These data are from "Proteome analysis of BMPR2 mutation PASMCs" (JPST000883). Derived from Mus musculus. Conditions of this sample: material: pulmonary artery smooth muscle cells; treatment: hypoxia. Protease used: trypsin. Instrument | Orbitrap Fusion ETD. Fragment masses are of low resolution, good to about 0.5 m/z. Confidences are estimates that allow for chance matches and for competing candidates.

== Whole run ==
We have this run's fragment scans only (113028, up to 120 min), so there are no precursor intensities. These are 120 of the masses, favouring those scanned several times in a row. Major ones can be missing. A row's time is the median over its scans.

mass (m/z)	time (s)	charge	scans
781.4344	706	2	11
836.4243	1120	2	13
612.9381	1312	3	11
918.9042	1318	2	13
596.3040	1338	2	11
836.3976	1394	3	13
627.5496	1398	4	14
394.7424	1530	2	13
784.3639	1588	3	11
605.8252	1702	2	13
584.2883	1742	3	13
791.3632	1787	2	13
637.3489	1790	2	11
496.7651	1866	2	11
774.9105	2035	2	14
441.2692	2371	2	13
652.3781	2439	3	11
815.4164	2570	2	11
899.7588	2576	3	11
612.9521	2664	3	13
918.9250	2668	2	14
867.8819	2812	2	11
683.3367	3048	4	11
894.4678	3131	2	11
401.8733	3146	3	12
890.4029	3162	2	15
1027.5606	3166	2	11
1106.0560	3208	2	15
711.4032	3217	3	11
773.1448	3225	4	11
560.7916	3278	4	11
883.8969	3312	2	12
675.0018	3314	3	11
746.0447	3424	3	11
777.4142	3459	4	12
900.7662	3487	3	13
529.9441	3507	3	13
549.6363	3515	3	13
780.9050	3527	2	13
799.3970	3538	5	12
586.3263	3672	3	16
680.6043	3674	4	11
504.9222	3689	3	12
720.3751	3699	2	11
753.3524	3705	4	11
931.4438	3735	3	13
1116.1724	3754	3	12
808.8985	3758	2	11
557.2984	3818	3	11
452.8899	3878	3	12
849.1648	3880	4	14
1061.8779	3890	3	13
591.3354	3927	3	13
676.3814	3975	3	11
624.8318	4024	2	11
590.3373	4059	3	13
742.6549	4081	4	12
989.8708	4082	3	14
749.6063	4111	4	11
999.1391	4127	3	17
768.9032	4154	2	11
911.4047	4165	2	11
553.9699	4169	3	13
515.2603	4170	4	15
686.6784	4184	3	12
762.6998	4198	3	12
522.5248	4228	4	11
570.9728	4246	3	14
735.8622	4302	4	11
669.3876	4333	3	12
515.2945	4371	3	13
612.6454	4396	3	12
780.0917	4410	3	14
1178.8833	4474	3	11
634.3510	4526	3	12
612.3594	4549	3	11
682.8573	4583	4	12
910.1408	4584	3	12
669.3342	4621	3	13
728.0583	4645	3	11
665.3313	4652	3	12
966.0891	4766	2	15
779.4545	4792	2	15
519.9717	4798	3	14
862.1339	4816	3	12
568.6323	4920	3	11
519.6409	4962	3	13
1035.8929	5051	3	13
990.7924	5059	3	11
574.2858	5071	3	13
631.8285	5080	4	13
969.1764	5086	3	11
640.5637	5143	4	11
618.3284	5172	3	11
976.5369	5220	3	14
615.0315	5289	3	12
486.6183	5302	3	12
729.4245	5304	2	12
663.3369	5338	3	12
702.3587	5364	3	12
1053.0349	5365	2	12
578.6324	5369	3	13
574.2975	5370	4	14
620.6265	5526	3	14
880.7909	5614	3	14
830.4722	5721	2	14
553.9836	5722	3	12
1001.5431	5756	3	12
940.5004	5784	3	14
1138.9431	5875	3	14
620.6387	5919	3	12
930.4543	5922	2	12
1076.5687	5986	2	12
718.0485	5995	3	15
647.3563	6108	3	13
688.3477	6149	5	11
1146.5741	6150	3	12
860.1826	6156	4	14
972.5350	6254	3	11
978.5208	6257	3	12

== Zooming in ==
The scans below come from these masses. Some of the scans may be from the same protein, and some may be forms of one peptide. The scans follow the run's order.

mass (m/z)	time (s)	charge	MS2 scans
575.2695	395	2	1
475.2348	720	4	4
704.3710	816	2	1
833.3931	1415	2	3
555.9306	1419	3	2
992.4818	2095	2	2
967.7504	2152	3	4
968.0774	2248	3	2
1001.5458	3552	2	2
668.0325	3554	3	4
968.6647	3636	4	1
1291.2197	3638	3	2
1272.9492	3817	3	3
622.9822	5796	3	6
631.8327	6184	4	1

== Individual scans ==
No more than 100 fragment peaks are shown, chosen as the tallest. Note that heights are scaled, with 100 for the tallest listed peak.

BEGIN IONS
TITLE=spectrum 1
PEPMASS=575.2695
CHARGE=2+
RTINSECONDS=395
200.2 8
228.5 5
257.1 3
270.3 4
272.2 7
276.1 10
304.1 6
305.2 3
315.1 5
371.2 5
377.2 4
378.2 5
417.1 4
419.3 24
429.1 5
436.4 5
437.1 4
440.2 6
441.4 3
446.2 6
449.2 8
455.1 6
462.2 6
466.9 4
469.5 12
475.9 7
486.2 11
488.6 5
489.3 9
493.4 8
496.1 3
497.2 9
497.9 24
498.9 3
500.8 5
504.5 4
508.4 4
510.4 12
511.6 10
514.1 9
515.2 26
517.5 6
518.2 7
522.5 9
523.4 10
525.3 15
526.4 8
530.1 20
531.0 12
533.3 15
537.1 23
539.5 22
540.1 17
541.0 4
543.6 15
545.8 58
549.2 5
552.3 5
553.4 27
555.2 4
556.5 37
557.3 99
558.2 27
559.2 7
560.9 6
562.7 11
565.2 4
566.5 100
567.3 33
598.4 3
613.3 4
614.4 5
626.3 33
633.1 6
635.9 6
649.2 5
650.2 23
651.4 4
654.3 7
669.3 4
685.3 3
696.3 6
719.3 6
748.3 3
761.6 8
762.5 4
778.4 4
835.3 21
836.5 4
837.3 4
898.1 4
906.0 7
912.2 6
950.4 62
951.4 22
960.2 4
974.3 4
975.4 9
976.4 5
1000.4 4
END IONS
Proposed sequence: AKDGQIC[+57.0215]SDR
How sure: 99%
Runners-up: none close
From: Integrin beta-5 (Itgb5, O70309)
Fragment assignments: 566.5 = parent-H2O^2 | 950.4 = y8 | 650.2 = y5 | 537.1 = y4 | 951.4 = y8+i | 835.3 = y7 | 975.4 = b9 | 200.2 = b2 | 315.1 = b3 | 976.4 = b9+i | 377.2 = y3 | 651.4 = y5+i | 836.5 = y7+i | 778.4 = y6 | 613.3 = b6

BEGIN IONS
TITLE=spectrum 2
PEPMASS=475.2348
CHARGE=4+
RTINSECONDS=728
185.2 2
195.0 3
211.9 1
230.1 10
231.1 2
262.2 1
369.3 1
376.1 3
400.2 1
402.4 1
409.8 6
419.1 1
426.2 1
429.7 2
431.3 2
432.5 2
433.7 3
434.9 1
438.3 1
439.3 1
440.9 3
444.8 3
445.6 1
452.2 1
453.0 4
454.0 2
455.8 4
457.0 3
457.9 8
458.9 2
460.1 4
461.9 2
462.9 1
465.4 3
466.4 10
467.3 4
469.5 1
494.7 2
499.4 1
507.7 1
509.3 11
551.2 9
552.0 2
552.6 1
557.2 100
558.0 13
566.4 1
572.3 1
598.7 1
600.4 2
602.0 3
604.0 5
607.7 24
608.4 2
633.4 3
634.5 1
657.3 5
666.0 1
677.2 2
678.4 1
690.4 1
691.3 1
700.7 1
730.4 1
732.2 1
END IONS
Proposed sequence: GGSLLAGGGGFGGGSLYGGGGSR
How sure: 60%
Runners-up: something unlisted (confidence 40%)
Fragment assignments: 466.4 = b12^2 | 455.8 = y10^2 | 376.1 = y4

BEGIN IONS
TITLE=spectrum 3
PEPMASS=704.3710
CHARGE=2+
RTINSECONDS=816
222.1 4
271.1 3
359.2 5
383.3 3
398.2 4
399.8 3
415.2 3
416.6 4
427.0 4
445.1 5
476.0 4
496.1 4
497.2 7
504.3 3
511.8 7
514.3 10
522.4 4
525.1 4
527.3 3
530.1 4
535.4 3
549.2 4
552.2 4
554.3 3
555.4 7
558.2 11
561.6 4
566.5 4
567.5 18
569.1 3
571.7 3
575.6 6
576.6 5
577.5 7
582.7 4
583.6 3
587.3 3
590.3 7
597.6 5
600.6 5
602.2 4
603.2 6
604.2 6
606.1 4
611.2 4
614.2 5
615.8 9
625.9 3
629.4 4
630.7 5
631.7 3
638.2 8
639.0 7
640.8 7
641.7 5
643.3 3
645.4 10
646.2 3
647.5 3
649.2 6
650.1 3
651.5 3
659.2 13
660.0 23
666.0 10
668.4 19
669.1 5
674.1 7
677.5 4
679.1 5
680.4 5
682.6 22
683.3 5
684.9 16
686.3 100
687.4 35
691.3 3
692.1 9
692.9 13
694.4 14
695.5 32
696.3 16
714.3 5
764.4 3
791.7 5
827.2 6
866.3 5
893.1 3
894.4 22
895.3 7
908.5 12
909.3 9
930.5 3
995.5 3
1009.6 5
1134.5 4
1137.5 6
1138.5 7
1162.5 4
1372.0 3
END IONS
Proposed sequence: NRKDAEATYLAR
How sure: 99%
Runners-up: none close
From: Keratin, type I cytoskeletal 19 (Krt19, P19001) (or a close relative)
Fragment assignments: 686.3 = a6 | 695.5 = parent-H2O^2 | 894.4 = y8 | 567.5 = b5-H2O | 694.4 = y6 | 514.3 = b4 | 497.2 = b4-NH3 | 895.3 = y8+i | 1009.6 = y9 | 714.3 = b6 | 359.2 = y3 | 522.4 = y4 | 677.5 = y6-NH3 | 1162.5 = b10 | 504.3 = y4-H2O | 271.1 = b2

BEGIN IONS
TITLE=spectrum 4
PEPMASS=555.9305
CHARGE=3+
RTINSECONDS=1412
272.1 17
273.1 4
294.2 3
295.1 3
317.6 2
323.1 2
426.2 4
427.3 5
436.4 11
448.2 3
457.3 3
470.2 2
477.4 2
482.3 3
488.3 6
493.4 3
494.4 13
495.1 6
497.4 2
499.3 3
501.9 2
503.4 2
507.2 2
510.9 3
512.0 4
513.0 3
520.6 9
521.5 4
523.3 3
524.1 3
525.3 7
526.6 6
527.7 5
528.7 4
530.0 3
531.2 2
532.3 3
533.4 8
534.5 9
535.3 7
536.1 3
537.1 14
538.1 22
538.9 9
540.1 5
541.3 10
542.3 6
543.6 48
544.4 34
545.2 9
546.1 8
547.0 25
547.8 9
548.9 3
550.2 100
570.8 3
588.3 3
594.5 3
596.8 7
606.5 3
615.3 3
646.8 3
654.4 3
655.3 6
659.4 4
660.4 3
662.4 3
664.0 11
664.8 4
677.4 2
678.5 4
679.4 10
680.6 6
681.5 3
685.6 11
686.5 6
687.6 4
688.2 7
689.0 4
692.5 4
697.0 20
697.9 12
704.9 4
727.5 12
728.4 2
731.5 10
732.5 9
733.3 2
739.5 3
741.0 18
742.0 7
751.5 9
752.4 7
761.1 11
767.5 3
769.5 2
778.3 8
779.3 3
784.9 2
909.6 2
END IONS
Proposed sequence: QGPGPSRDYNHYFK
How sure: 99%
Runners-up: none close
From: Keratin, type I cytoskeletal 19 (Krt19, P19001) (or a close relative)
Fragment assignments: 550.2 = parent-H2O^3 | 741.0 = y12^2 | 537.1 = b10^2 | 664.0 = y10^2 | 436.4 = y6^2 | 751.5 = b13-H2O^2 | 457.3 = y3 | 294.2 = y2

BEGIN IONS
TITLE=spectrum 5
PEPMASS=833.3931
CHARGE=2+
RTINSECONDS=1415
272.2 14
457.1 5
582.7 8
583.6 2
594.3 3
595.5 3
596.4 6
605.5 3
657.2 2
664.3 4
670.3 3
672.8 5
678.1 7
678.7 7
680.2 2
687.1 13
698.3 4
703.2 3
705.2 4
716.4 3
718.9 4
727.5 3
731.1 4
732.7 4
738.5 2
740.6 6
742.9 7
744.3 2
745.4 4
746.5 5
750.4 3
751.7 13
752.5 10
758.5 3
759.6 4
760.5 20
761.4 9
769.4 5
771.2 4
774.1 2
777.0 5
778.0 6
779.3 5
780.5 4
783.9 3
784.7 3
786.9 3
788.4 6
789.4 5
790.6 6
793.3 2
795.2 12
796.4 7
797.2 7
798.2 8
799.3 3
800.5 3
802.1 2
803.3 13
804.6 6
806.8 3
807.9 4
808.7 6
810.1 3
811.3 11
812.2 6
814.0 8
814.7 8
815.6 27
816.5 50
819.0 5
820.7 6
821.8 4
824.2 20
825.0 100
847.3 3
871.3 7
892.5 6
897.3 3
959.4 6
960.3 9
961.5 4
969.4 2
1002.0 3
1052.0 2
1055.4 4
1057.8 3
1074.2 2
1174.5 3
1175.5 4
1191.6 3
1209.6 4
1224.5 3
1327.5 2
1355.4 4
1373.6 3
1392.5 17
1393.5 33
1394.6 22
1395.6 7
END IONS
Proposed sequence: QGPGPSRDYNHYFK
How sure: 99%
Runners-up: none close
From: Keratin, type I cytoskeletal 19 (Krt19, P19001) (or a close relative)
Fragment assignments: 824.2 = parent-H2O^2 | 760.5 = b13^2 or y13-H2O^2 | 687.1 = b12^2 | 795.2 = b8 | 796.4 = b8+i | 871.3 = y6 | 1209.6 = b11 | 1055.4 = b10-NH3 | 594.3 = y4 | 1191.6 = b11-H2O | 680.2 = b7

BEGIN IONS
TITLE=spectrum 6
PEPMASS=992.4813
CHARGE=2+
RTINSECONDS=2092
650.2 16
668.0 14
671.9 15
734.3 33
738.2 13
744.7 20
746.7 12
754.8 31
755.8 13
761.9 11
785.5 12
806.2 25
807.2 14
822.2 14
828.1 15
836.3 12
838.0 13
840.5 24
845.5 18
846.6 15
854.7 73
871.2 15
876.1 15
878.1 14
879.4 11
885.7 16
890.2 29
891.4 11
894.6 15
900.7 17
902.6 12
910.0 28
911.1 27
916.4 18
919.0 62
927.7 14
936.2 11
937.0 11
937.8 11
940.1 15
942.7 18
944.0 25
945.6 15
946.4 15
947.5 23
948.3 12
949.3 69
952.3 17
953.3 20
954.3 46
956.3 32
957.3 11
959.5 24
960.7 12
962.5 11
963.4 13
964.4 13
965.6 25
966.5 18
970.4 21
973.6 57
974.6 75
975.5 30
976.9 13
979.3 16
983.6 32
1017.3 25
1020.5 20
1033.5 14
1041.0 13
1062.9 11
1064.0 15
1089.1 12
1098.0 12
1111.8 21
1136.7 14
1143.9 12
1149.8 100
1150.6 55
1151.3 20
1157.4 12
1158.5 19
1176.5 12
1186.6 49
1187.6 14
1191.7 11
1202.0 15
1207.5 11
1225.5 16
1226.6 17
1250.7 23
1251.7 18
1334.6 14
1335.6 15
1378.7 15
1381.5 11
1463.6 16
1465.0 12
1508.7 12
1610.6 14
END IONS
Proposed sequence: YPLFEGQETGKKETVEE
How sure: 99%
Runners-up: none close
From: Glycine--tRNA ligase (Gars1, Q9CZD3)
Fragment assignments: 1149.8 = y10 | 854.7 = b15^2 | 919.0 = b16^2 | 1150.6 = y10+i | 734.3 = y6 | 983.6 = parent-H2O^2 | 1250.7 = b11 | 947.5 = b8-NH3 | 1020.5 = y9 | 1251.7 = b11+i | 650.2 = b5 | 1463.6 = y13 | 1378.7 = b12 | 946.4 = b8-H2O | 1334.6 = y12 | 1610.6 = y14 | 948.3 = b8-NH3+i

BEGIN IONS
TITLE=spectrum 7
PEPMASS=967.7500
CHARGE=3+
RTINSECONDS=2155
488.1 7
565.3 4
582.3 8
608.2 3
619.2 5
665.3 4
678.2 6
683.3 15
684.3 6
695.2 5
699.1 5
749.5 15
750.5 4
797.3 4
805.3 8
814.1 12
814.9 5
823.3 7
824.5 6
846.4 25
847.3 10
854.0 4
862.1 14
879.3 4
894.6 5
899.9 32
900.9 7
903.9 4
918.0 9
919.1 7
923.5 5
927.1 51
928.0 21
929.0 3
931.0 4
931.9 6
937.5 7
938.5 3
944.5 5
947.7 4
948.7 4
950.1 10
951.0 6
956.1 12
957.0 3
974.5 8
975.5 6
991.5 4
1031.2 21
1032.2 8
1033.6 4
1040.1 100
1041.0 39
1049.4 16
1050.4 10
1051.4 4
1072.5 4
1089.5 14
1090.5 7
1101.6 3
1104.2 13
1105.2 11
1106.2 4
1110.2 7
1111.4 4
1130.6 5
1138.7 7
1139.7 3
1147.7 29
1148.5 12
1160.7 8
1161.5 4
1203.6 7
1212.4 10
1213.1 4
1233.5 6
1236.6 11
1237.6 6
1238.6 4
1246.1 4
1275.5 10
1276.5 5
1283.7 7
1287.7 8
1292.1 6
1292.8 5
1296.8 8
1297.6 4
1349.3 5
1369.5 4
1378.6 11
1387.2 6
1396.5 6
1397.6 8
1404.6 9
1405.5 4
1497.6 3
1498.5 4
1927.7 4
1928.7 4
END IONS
Proposed sequence: GFNC[+57.0215]ESKPEPEETC[+57.0215]FDKYTGNTYK
How sure: 99%
Runners-up: none close
From: Fibronectin (Fn1, P11276)
Fragment assignments: 1040.1 = y17^2 | 927.1 = y15^2 | 899.9 = y22^3 | 1147.7 = y19^2 | 846.4 = y7 | 1049.4 = b9 | 749.5 = y12^2 | 683.3 = y6 | 862.1 = y21^3 | 1089.5 = y9 | 1104.2 = y18^2 | 814.1 = y13^2 | 1236.6 = y10 | 847.3 = y7+i | 1275.5 = b11 | 1050.4 = b9+i | 1212.4 = y20^2 | 918.0 = y15-H2O^2 | 1404.6 = b12 | 974.5 = y8 | 582.3 = y5 | 823.3 = b7 | 1090.5 = y9+i | 1237.6 = y10+i | 975.5 = y8+i | 1396.5 = y11 | 1292.1 = y21^2 | 678.2 = b6-NH3 | 684.3 = y6+i | 695.2 = b6 | 1276.5 = b11+i | 1349.3 = y22^2 | 1928.7 = b16+i | 1405.5 = b12+i | 991.5 = y16^2 | 1072.5 = y9-NH3 | 1927.7 = b16 | 565.3 = y5-NH3 | 1246.1 = b21^2 | 665.3 = y6-H2O | 1497.6 = y12 | 608.2 = b5

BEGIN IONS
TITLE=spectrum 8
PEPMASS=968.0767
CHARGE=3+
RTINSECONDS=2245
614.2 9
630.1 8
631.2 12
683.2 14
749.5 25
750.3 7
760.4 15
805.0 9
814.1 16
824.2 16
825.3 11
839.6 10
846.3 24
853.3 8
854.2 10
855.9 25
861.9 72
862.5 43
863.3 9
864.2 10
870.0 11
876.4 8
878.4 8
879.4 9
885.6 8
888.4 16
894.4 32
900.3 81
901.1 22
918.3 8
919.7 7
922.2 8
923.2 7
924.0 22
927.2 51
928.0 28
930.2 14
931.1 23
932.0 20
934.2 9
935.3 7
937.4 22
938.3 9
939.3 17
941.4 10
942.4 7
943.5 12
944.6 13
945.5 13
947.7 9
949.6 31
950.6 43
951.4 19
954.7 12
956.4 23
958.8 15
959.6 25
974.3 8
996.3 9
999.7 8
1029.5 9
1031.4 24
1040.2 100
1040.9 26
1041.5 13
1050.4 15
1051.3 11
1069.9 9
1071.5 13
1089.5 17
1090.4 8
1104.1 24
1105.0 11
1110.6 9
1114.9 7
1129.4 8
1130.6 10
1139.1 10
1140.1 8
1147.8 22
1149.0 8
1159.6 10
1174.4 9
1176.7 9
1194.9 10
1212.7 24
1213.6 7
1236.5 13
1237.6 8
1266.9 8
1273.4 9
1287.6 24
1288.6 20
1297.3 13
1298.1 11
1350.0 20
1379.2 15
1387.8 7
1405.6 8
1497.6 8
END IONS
Against scan 7, the neutral mass is about 0.98 Da heavier. Recurring here: scan 7's y12^2, y13^2, y15^2, y17^2, y18^2, y19^2, y21^3 and y22^3.
Proposed sequence: GFN[+0.9840]C[+57.0215]ESKPEPEETC[+57.0215]FDKYTGNTYK
How sure: 80%
Runners-up: something unlisted (confidence 20%)
From: Fibronectin (Fn1, P11276), if the peptide is right
Fragment assignments: 1040.2 = y17^2 | 900.3 = y22^3 | 861.9 = y21^3 | 927.2 = y15^2 | 749.5 = y12^2 | 846.3 = y7 | 1104.1 = y18^2 | 1147.8 = y19^2 | 1089.5 = y9 | 824.2 = b7 | 814.1 = y13^2 | 1050.4 = b9 | 683.2 = y6 | 1071.5 = y9-H2O | 1297.3 = b22^2 | 1236.5 = y10 | 1051.3 = b9+i | 825.3 = b7+i | 1110.6 = b18^2 | 878.4 = y14^2 | 1090.4 = y9+i | 1497.6 = y12 | 1405.6 = b12 | 1129.4 = b10-H2O | 1237.6 = y10+i

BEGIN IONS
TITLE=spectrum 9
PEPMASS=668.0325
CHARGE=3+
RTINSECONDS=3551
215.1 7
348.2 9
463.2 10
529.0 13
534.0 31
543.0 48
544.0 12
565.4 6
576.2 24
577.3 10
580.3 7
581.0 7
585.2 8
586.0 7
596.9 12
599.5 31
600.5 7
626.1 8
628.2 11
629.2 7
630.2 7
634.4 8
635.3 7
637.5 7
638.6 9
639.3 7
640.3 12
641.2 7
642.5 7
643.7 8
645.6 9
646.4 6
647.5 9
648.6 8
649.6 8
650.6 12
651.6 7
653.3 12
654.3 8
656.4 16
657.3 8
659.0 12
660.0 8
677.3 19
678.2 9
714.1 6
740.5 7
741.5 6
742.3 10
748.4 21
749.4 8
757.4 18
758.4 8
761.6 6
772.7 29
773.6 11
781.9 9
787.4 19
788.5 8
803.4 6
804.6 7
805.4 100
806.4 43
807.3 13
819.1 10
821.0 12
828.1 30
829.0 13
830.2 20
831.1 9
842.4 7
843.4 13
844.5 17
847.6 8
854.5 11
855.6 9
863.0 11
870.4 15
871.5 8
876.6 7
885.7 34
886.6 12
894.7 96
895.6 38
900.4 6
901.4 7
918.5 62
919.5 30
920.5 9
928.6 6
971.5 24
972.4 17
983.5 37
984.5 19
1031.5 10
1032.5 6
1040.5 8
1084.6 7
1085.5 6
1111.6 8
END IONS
Proposed sequence: TIEDLRDKILGATIDNSK
How sure: 99%
Runners-up: none close
From: Keratin, type I cytoskeletal 19 (Krt19, P19001) (or a close relative)
Fragment assignments: 805.4 = y8 | 894.7 = y16^2 | 918.5 = y9 | 543.0 = b9^2 | 806.4 = y8+i | 599.5 = b10^2 | 534.0 = b9-H2O^2 | 828.1 = b15^2 | 919.5 = y9+i | 772.7 = y14^2 | 576.2 = y5 | 971.5 = b8 | 748.4 = y7 | 830.2 = y15^2 | 677.3 = y6 | 787.4 = y8-H2O | 972.4 = b8+i | 843.4 = b7 | 463.2 = y4 | 1031.5 = y10 | 577.3 = y5+i | 819.1 = b15-H2O^2 | 348.2 = y3 | 678.2 = y6+i | 788.5 = y8-H2O+i | 749.4 = y7+i | 1084.6 = b9 | 580.3 = y11^2 | 215.1 = b2 | 901.4 = y9-NH3 | 1032.5 = y10+i | 714.1 = b13^2 | 900.4 = y9-H2O | 928.6 = b17^2 | 1085.5 = b9+i

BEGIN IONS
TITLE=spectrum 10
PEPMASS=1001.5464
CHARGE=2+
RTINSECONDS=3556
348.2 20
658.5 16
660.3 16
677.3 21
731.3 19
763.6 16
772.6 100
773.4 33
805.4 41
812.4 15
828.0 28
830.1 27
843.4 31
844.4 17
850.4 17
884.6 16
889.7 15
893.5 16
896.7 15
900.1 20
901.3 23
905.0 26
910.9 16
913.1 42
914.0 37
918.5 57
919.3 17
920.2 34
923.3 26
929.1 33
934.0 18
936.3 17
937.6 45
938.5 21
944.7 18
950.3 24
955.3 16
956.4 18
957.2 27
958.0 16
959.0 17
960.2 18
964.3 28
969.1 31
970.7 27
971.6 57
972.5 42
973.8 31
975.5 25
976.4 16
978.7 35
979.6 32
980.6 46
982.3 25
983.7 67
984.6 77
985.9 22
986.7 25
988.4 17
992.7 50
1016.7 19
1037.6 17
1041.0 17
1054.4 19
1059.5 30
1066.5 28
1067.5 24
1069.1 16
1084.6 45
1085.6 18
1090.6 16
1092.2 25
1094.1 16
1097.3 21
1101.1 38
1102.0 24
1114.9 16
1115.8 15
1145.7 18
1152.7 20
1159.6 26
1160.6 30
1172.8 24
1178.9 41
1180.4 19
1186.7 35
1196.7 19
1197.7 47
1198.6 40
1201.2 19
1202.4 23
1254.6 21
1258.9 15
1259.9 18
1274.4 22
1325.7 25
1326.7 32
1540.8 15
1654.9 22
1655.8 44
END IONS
The same neutral mass as scan 9, in a different charge state and at about the same time. The peaks in common include scan 9's b8, b9, y3, y6, y8, y9, y14^2 and y15^2.
Proposed sequence: TIEDLRDKILGATIDNSK
How sure: 99%
Runners-up: none close
From: Keratin, type I cytoskeletal 19 (Krt19, P19001) (or a close relative)
Fragment assignments: 772.6 = y14^2 | 918.5 = y9 | 971.6 = b8 | 992.7 = parent-H2O^2 | 1197.7 = b10 | 1084.6 = b9 | 972.5 = b8+i | 805.4 = y8 | 1198.6 = b10+i | 843.4 = b7 | 1066.5 = b9-H2O | 830.1 = y15^2 | 1159.6 = y11 | 1325.7 = b12 | 1067.5 = b9-H2O+i | 1654.9 = b15 | 1254.6 = b11 | 677.3 = y6 | 348.2 = y3 | 1085.6 = b9+i | 919.3 = y9+i | 844.4 = b7+i | 660.3 = y6-NH3

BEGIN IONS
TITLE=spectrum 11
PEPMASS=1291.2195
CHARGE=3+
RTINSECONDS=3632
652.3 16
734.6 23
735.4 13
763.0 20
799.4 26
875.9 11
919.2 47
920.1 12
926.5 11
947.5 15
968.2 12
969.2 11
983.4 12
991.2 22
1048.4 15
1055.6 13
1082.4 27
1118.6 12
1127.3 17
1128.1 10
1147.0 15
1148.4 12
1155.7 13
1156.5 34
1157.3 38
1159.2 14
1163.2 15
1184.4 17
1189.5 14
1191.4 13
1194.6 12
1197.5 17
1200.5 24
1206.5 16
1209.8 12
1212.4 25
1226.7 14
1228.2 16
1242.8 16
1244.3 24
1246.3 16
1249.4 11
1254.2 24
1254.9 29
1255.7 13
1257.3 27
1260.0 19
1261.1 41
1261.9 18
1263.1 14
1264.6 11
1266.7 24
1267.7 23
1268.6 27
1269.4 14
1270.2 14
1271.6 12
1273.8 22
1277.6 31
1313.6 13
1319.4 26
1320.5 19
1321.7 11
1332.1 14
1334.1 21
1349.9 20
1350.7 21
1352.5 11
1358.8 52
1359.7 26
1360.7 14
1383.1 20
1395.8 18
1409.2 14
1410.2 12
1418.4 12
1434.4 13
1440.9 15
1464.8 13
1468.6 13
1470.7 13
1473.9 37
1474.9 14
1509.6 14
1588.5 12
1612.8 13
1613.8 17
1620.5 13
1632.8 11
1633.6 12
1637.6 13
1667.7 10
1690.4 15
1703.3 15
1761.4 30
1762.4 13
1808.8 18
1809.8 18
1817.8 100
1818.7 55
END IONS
Proposed sequence: GFGSFRFPSGNQGGAGPSQGSGGGTGGSVYTEDNDDDLYG
How sure: 99%
Runners-up: none close
From: Transitional endoplasmic reticulum ATPase (Vcp, Q01853)
Fragment assignments: 1358.8 = b30^2 | 919.2 = b19^2 | 1473.9 = b32^2 | 1156.5 = y10 | 1277.6 = b29^2 | 799.4 = b7 | 1319.4 = y11 | 734.6 = b15^2 | 991.2 = b21^2 | 763.0 = b16^2 | 1320.5 = y11+i | 1127.3 = b25^2 | 652.3 = b6 | 1703.3 = b36^2 | 947.5 = b20^2 | 1409.2 = b31^2 | 1155.7 = b26^2 | 1055.6 = y9 | 983.4 = b9 | 1588.5 = b34^2 | 1264.6 = b12-H2O | 926.5 = y8

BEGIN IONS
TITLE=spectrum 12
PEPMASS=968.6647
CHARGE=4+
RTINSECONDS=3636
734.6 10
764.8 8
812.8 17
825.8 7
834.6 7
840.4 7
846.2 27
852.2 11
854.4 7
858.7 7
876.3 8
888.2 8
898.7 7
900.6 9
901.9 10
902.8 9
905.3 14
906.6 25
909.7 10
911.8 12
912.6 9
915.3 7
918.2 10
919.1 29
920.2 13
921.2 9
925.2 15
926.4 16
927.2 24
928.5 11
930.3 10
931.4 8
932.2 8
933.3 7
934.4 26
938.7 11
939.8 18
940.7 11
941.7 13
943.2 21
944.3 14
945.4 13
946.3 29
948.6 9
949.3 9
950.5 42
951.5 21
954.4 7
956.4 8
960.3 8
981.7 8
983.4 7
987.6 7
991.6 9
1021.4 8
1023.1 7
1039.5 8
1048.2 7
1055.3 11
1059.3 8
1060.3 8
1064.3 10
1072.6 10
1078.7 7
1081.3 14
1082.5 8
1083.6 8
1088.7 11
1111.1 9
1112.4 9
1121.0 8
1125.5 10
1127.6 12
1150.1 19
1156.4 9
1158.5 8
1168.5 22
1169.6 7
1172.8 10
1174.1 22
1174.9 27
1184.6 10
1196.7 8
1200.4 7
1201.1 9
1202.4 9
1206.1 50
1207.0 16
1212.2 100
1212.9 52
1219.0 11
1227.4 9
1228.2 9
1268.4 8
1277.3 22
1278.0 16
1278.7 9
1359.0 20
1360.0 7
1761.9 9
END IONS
The same neutral mass as scan 11, in a different charge state and at about the same time. Recurring here: that scan's b9, b15^2, b19^2, b29^2, y8, y9 and y10.
Proposed sequence: GFGSFRFPSGNQGGAGPSQGSGGGTGGSVYTEDNDDDLYG
How sure: 90%
Runners-up: none close
From: Transitional endoplasmic reticulum ATPase (Vcp, Q01853)
Fragment assignments: 919.1 = b19^2 | 1277.3 = b29^2 | 926.4 = y8 | 1055.3 = y9 | 734.6 = b15^2 | 1156.4 = y10 | 983.4 = b9 | 1048.2 = b23^2

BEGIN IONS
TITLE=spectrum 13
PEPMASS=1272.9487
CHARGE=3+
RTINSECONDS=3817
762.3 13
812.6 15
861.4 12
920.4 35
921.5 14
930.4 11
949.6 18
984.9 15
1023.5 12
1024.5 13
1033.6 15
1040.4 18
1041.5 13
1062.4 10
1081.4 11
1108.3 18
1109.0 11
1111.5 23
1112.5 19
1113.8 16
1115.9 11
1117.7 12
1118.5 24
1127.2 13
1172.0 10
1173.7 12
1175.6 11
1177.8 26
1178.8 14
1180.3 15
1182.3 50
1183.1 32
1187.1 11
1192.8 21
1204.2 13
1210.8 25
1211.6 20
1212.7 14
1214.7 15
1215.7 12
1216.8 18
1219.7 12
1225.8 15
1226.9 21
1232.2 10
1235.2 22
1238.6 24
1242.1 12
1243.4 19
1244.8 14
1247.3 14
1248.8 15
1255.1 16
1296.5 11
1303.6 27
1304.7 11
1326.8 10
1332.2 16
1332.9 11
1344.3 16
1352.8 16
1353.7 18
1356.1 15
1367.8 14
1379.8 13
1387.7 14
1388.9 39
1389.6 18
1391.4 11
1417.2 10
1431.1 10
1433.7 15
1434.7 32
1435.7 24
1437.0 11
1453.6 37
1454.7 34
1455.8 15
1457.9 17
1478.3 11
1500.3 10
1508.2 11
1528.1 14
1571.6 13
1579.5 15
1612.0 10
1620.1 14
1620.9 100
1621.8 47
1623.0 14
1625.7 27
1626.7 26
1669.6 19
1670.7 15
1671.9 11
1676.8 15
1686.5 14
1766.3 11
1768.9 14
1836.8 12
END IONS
Proposed sequence: TAIYQPQTHPQPAPYGHC[+57.0215]VTDSGVVYSVGMQ[+0.9840]WLK
How sure: 50%
Runners-up: TAIYQPQTHPQPAPYGHC[+57.0215]VTDSGVVYSVGMQWLK via the M+1 peak (confidence 20%); something unlisted (confidence 30%)
From: Fibronectin (Fn1, P11276), if the peptide is right
Fragment assignments (best match): 1620.9 = y29^2 | 1182.3 = b21^2 | 1388.9 = y25^2 | 1434.7 = b26^2 | 1303.6 = b24^2 | 1192.8 = y21^2 | 949.6 = y8 | 1040.4 = b9 | 1457.9 = y26^2 | 1225.8 = b22^2 | 1433.7 = b13 | 1686.5 = b31^2 | 1367.8 = y12 | 1041.5 = b9+i | 1024.5 = b18^2 | 1023.5 = b9-NH3 | 1478.3 = b27^2 | 1508.2 = y27^2 | 1766.3 = y31^2

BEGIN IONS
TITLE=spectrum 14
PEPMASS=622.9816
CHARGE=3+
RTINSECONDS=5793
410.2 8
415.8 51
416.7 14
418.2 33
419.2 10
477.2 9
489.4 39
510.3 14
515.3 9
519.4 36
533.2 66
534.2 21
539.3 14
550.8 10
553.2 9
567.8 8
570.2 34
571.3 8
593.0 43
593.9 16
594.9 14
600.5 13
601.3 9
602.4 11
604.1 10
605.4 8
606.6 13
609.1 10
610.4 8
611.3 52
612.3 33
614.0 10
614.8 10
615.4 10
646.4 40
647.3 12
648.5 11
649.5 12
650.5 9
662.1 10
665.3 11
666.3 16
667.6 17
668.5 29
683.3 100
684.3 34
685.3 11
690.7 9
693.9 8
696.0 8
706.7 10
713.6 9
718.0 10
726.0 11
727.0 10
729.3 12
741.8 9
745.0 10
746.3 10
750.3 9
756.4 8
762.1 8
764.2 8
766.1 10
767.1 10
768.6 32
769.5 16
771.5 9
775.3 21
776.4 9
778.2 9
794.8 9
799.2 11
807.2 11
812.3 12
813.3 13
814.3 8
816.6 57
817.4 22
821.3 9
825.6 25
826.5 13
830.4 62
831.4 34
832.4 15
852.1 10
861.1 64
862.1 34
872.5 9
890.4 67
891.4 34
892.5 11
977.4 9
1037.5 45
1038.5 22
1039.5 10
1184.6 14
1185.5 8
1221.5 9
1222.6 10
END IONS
Proposed sequence: QAAPCVLFFDELDSIAK
How sure: 99%
Runners-up: none close
From: Transitional endoplasmic reticulum ATPase (Vcp, Q01853)
Fragment assignments: 683.3 = b7 | 890.4 = y8 | 533.2 = y5 | 861.1 = b16^2 | 830.4 = b8 | 816.6 = b15-H2O^2 | 611.3 = b11^2 | 415.8 = b8^2 | 1037.5 = y9 | 593.0 = y10^2 | 646.4 = y6 | 489.4 = b9^2 | 519.4 = y9^2 | 570.2 = b6 | 684.3 = b7+i | 831.4 = b8+i | 891.4 = y8+i | 418.2 = y4 | 1038.5 = y9+i | 534.2 = y5+i | 775.3 = y7 | 666.3 = b7-NH3 | 1184.6 = y10 | 649.5 = y11^2 | 647.3 = y6+i | 799.2 = y14^2 | 665.3 = b7-H2O | 419.2 = y4+i | 750.3 = y13^2 | 515.3 = y5-H2O | 977.4 = b9 | 1221.5 = b11 | 776.4 = y7+i | 553.2 = b6-NH3 | 1185.5 = y10+i | 571.3 = b6+i

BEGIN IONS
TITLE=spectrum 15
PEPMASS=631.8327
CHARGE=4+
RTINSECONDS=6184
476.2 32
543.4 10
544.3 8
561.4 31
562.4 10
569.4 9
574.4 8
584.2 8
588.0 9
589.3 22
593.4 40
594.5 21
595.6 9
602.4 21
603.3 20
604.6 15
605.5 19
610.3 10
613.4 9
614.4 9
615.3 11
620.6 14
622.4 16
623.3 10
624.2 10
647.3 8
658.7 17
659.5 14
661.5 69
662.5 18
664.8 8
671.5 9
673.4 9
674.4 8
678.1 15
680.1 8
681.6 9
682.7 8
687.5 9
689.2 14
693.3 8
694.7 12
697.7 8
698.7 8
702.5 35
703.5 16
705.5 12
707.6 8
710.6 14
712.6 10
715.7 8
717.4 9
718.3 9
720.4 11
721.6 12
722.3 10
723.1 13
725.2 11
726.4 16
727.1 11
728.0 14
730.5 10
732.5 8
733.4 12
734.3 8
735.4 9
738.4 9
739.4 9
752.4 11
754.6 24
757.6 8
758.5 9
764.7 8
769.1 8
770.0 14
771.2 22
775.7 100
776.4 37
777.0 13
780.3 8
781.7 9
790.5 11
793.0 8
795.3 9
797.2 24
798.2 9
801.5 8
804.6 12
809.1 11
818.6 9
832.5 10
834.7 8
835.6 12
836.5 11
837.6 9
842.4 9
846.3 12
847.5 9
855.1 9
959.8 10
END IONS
Proposed sequence: YGVQLSQIQSVISGFEAQLSDVR
How sure: 90%
Runners-up: none close
From: Keratin, type I cytoskeletal 19 (Krt19, P19001) (or a close relative)
Fragment assignments: 661.5 = y12^2 | 593.4 = b11-H2O^2 | 776.4 = b7 | 702.5 = b13^2 | 476.2 = y4 | 561.4 = b5 or y10^2 | 754.6 = y14^2 | 589.3 = y5 | 818.6 = y15^2 | 717.4 = y6 | 693.3 = b13-H2O^2

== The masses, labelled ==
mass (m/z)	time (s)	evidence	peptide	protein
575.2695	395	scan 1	AKDGQIC[+57.0215]SDR	Itgb5
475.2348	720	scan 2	GGSLLAGGGGFGGGSLYGGGGSR (uncertain)	-
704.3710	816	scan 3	NRKDAEATYLAR	Krt19 (or a close relative)
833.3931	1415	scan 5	QGPGPSRDYNHYFK	Krt19 (or a close relative)
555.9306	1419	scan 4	QGPGPSRDYNHYFK	Krt19 (or a close relative)
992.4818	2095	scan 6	YPLFEGQETGKKETVEE	Gars1
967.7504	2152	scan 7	GFNC[+57.0215]ESKPEPEETC[+57.0215]FDKYTGNTYK	Fn1
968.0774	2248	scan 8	GFN[+0.9840]C[+57.0215]ESKPEPEETC[+57.0215]FDKYTGNTYK (uncertain)	Fn1, if the peptide is right
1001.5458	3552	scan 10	TIEDLRDKILGATIDNSK	Krt19 (or a close relative)
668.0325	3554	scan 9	TIEDLRDKILGATIDNSK	Krt19 (or a close relative)
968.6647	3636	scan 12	GFGSFRFPSGNQGGAGPSQGSGGGTGGSVYTEDNDDDLYG	Vcp
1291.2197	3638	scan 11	GFGSFRFPSGNQGGAGPSQGSGGGTGGSVYTEDNDDDLYG	Vcp
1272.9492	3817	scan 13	TAIYQPQTHPQPAPYGHC[+57.0215]VTDSGVVYSVGMQ[+0.9840]WLK (uncertain)	Fn1, if the peptide is right
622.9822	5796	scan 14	QAAPCVLFFDELDSIAK	Vcp
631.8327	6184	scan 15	YGVQLSQIQSVISGFEAQLSDVR	Krt19 (or a close relative)

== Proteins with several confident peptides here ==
- Scans 3, 4, 5, 9, 10 and 15: 4 peptides of Keratin, type I cytoskeletal 19 (Krt19, P19001). These scans cover residues 122-153, 266-277 and 334-356 of its 403 residues.
- Scans 11, 12 and 14: 2 peptides of Transitional endoplasmic reticulum ATPase (Vcp, Q01853). These scans cover residues 568-584 and 767-806 of its 806 residues.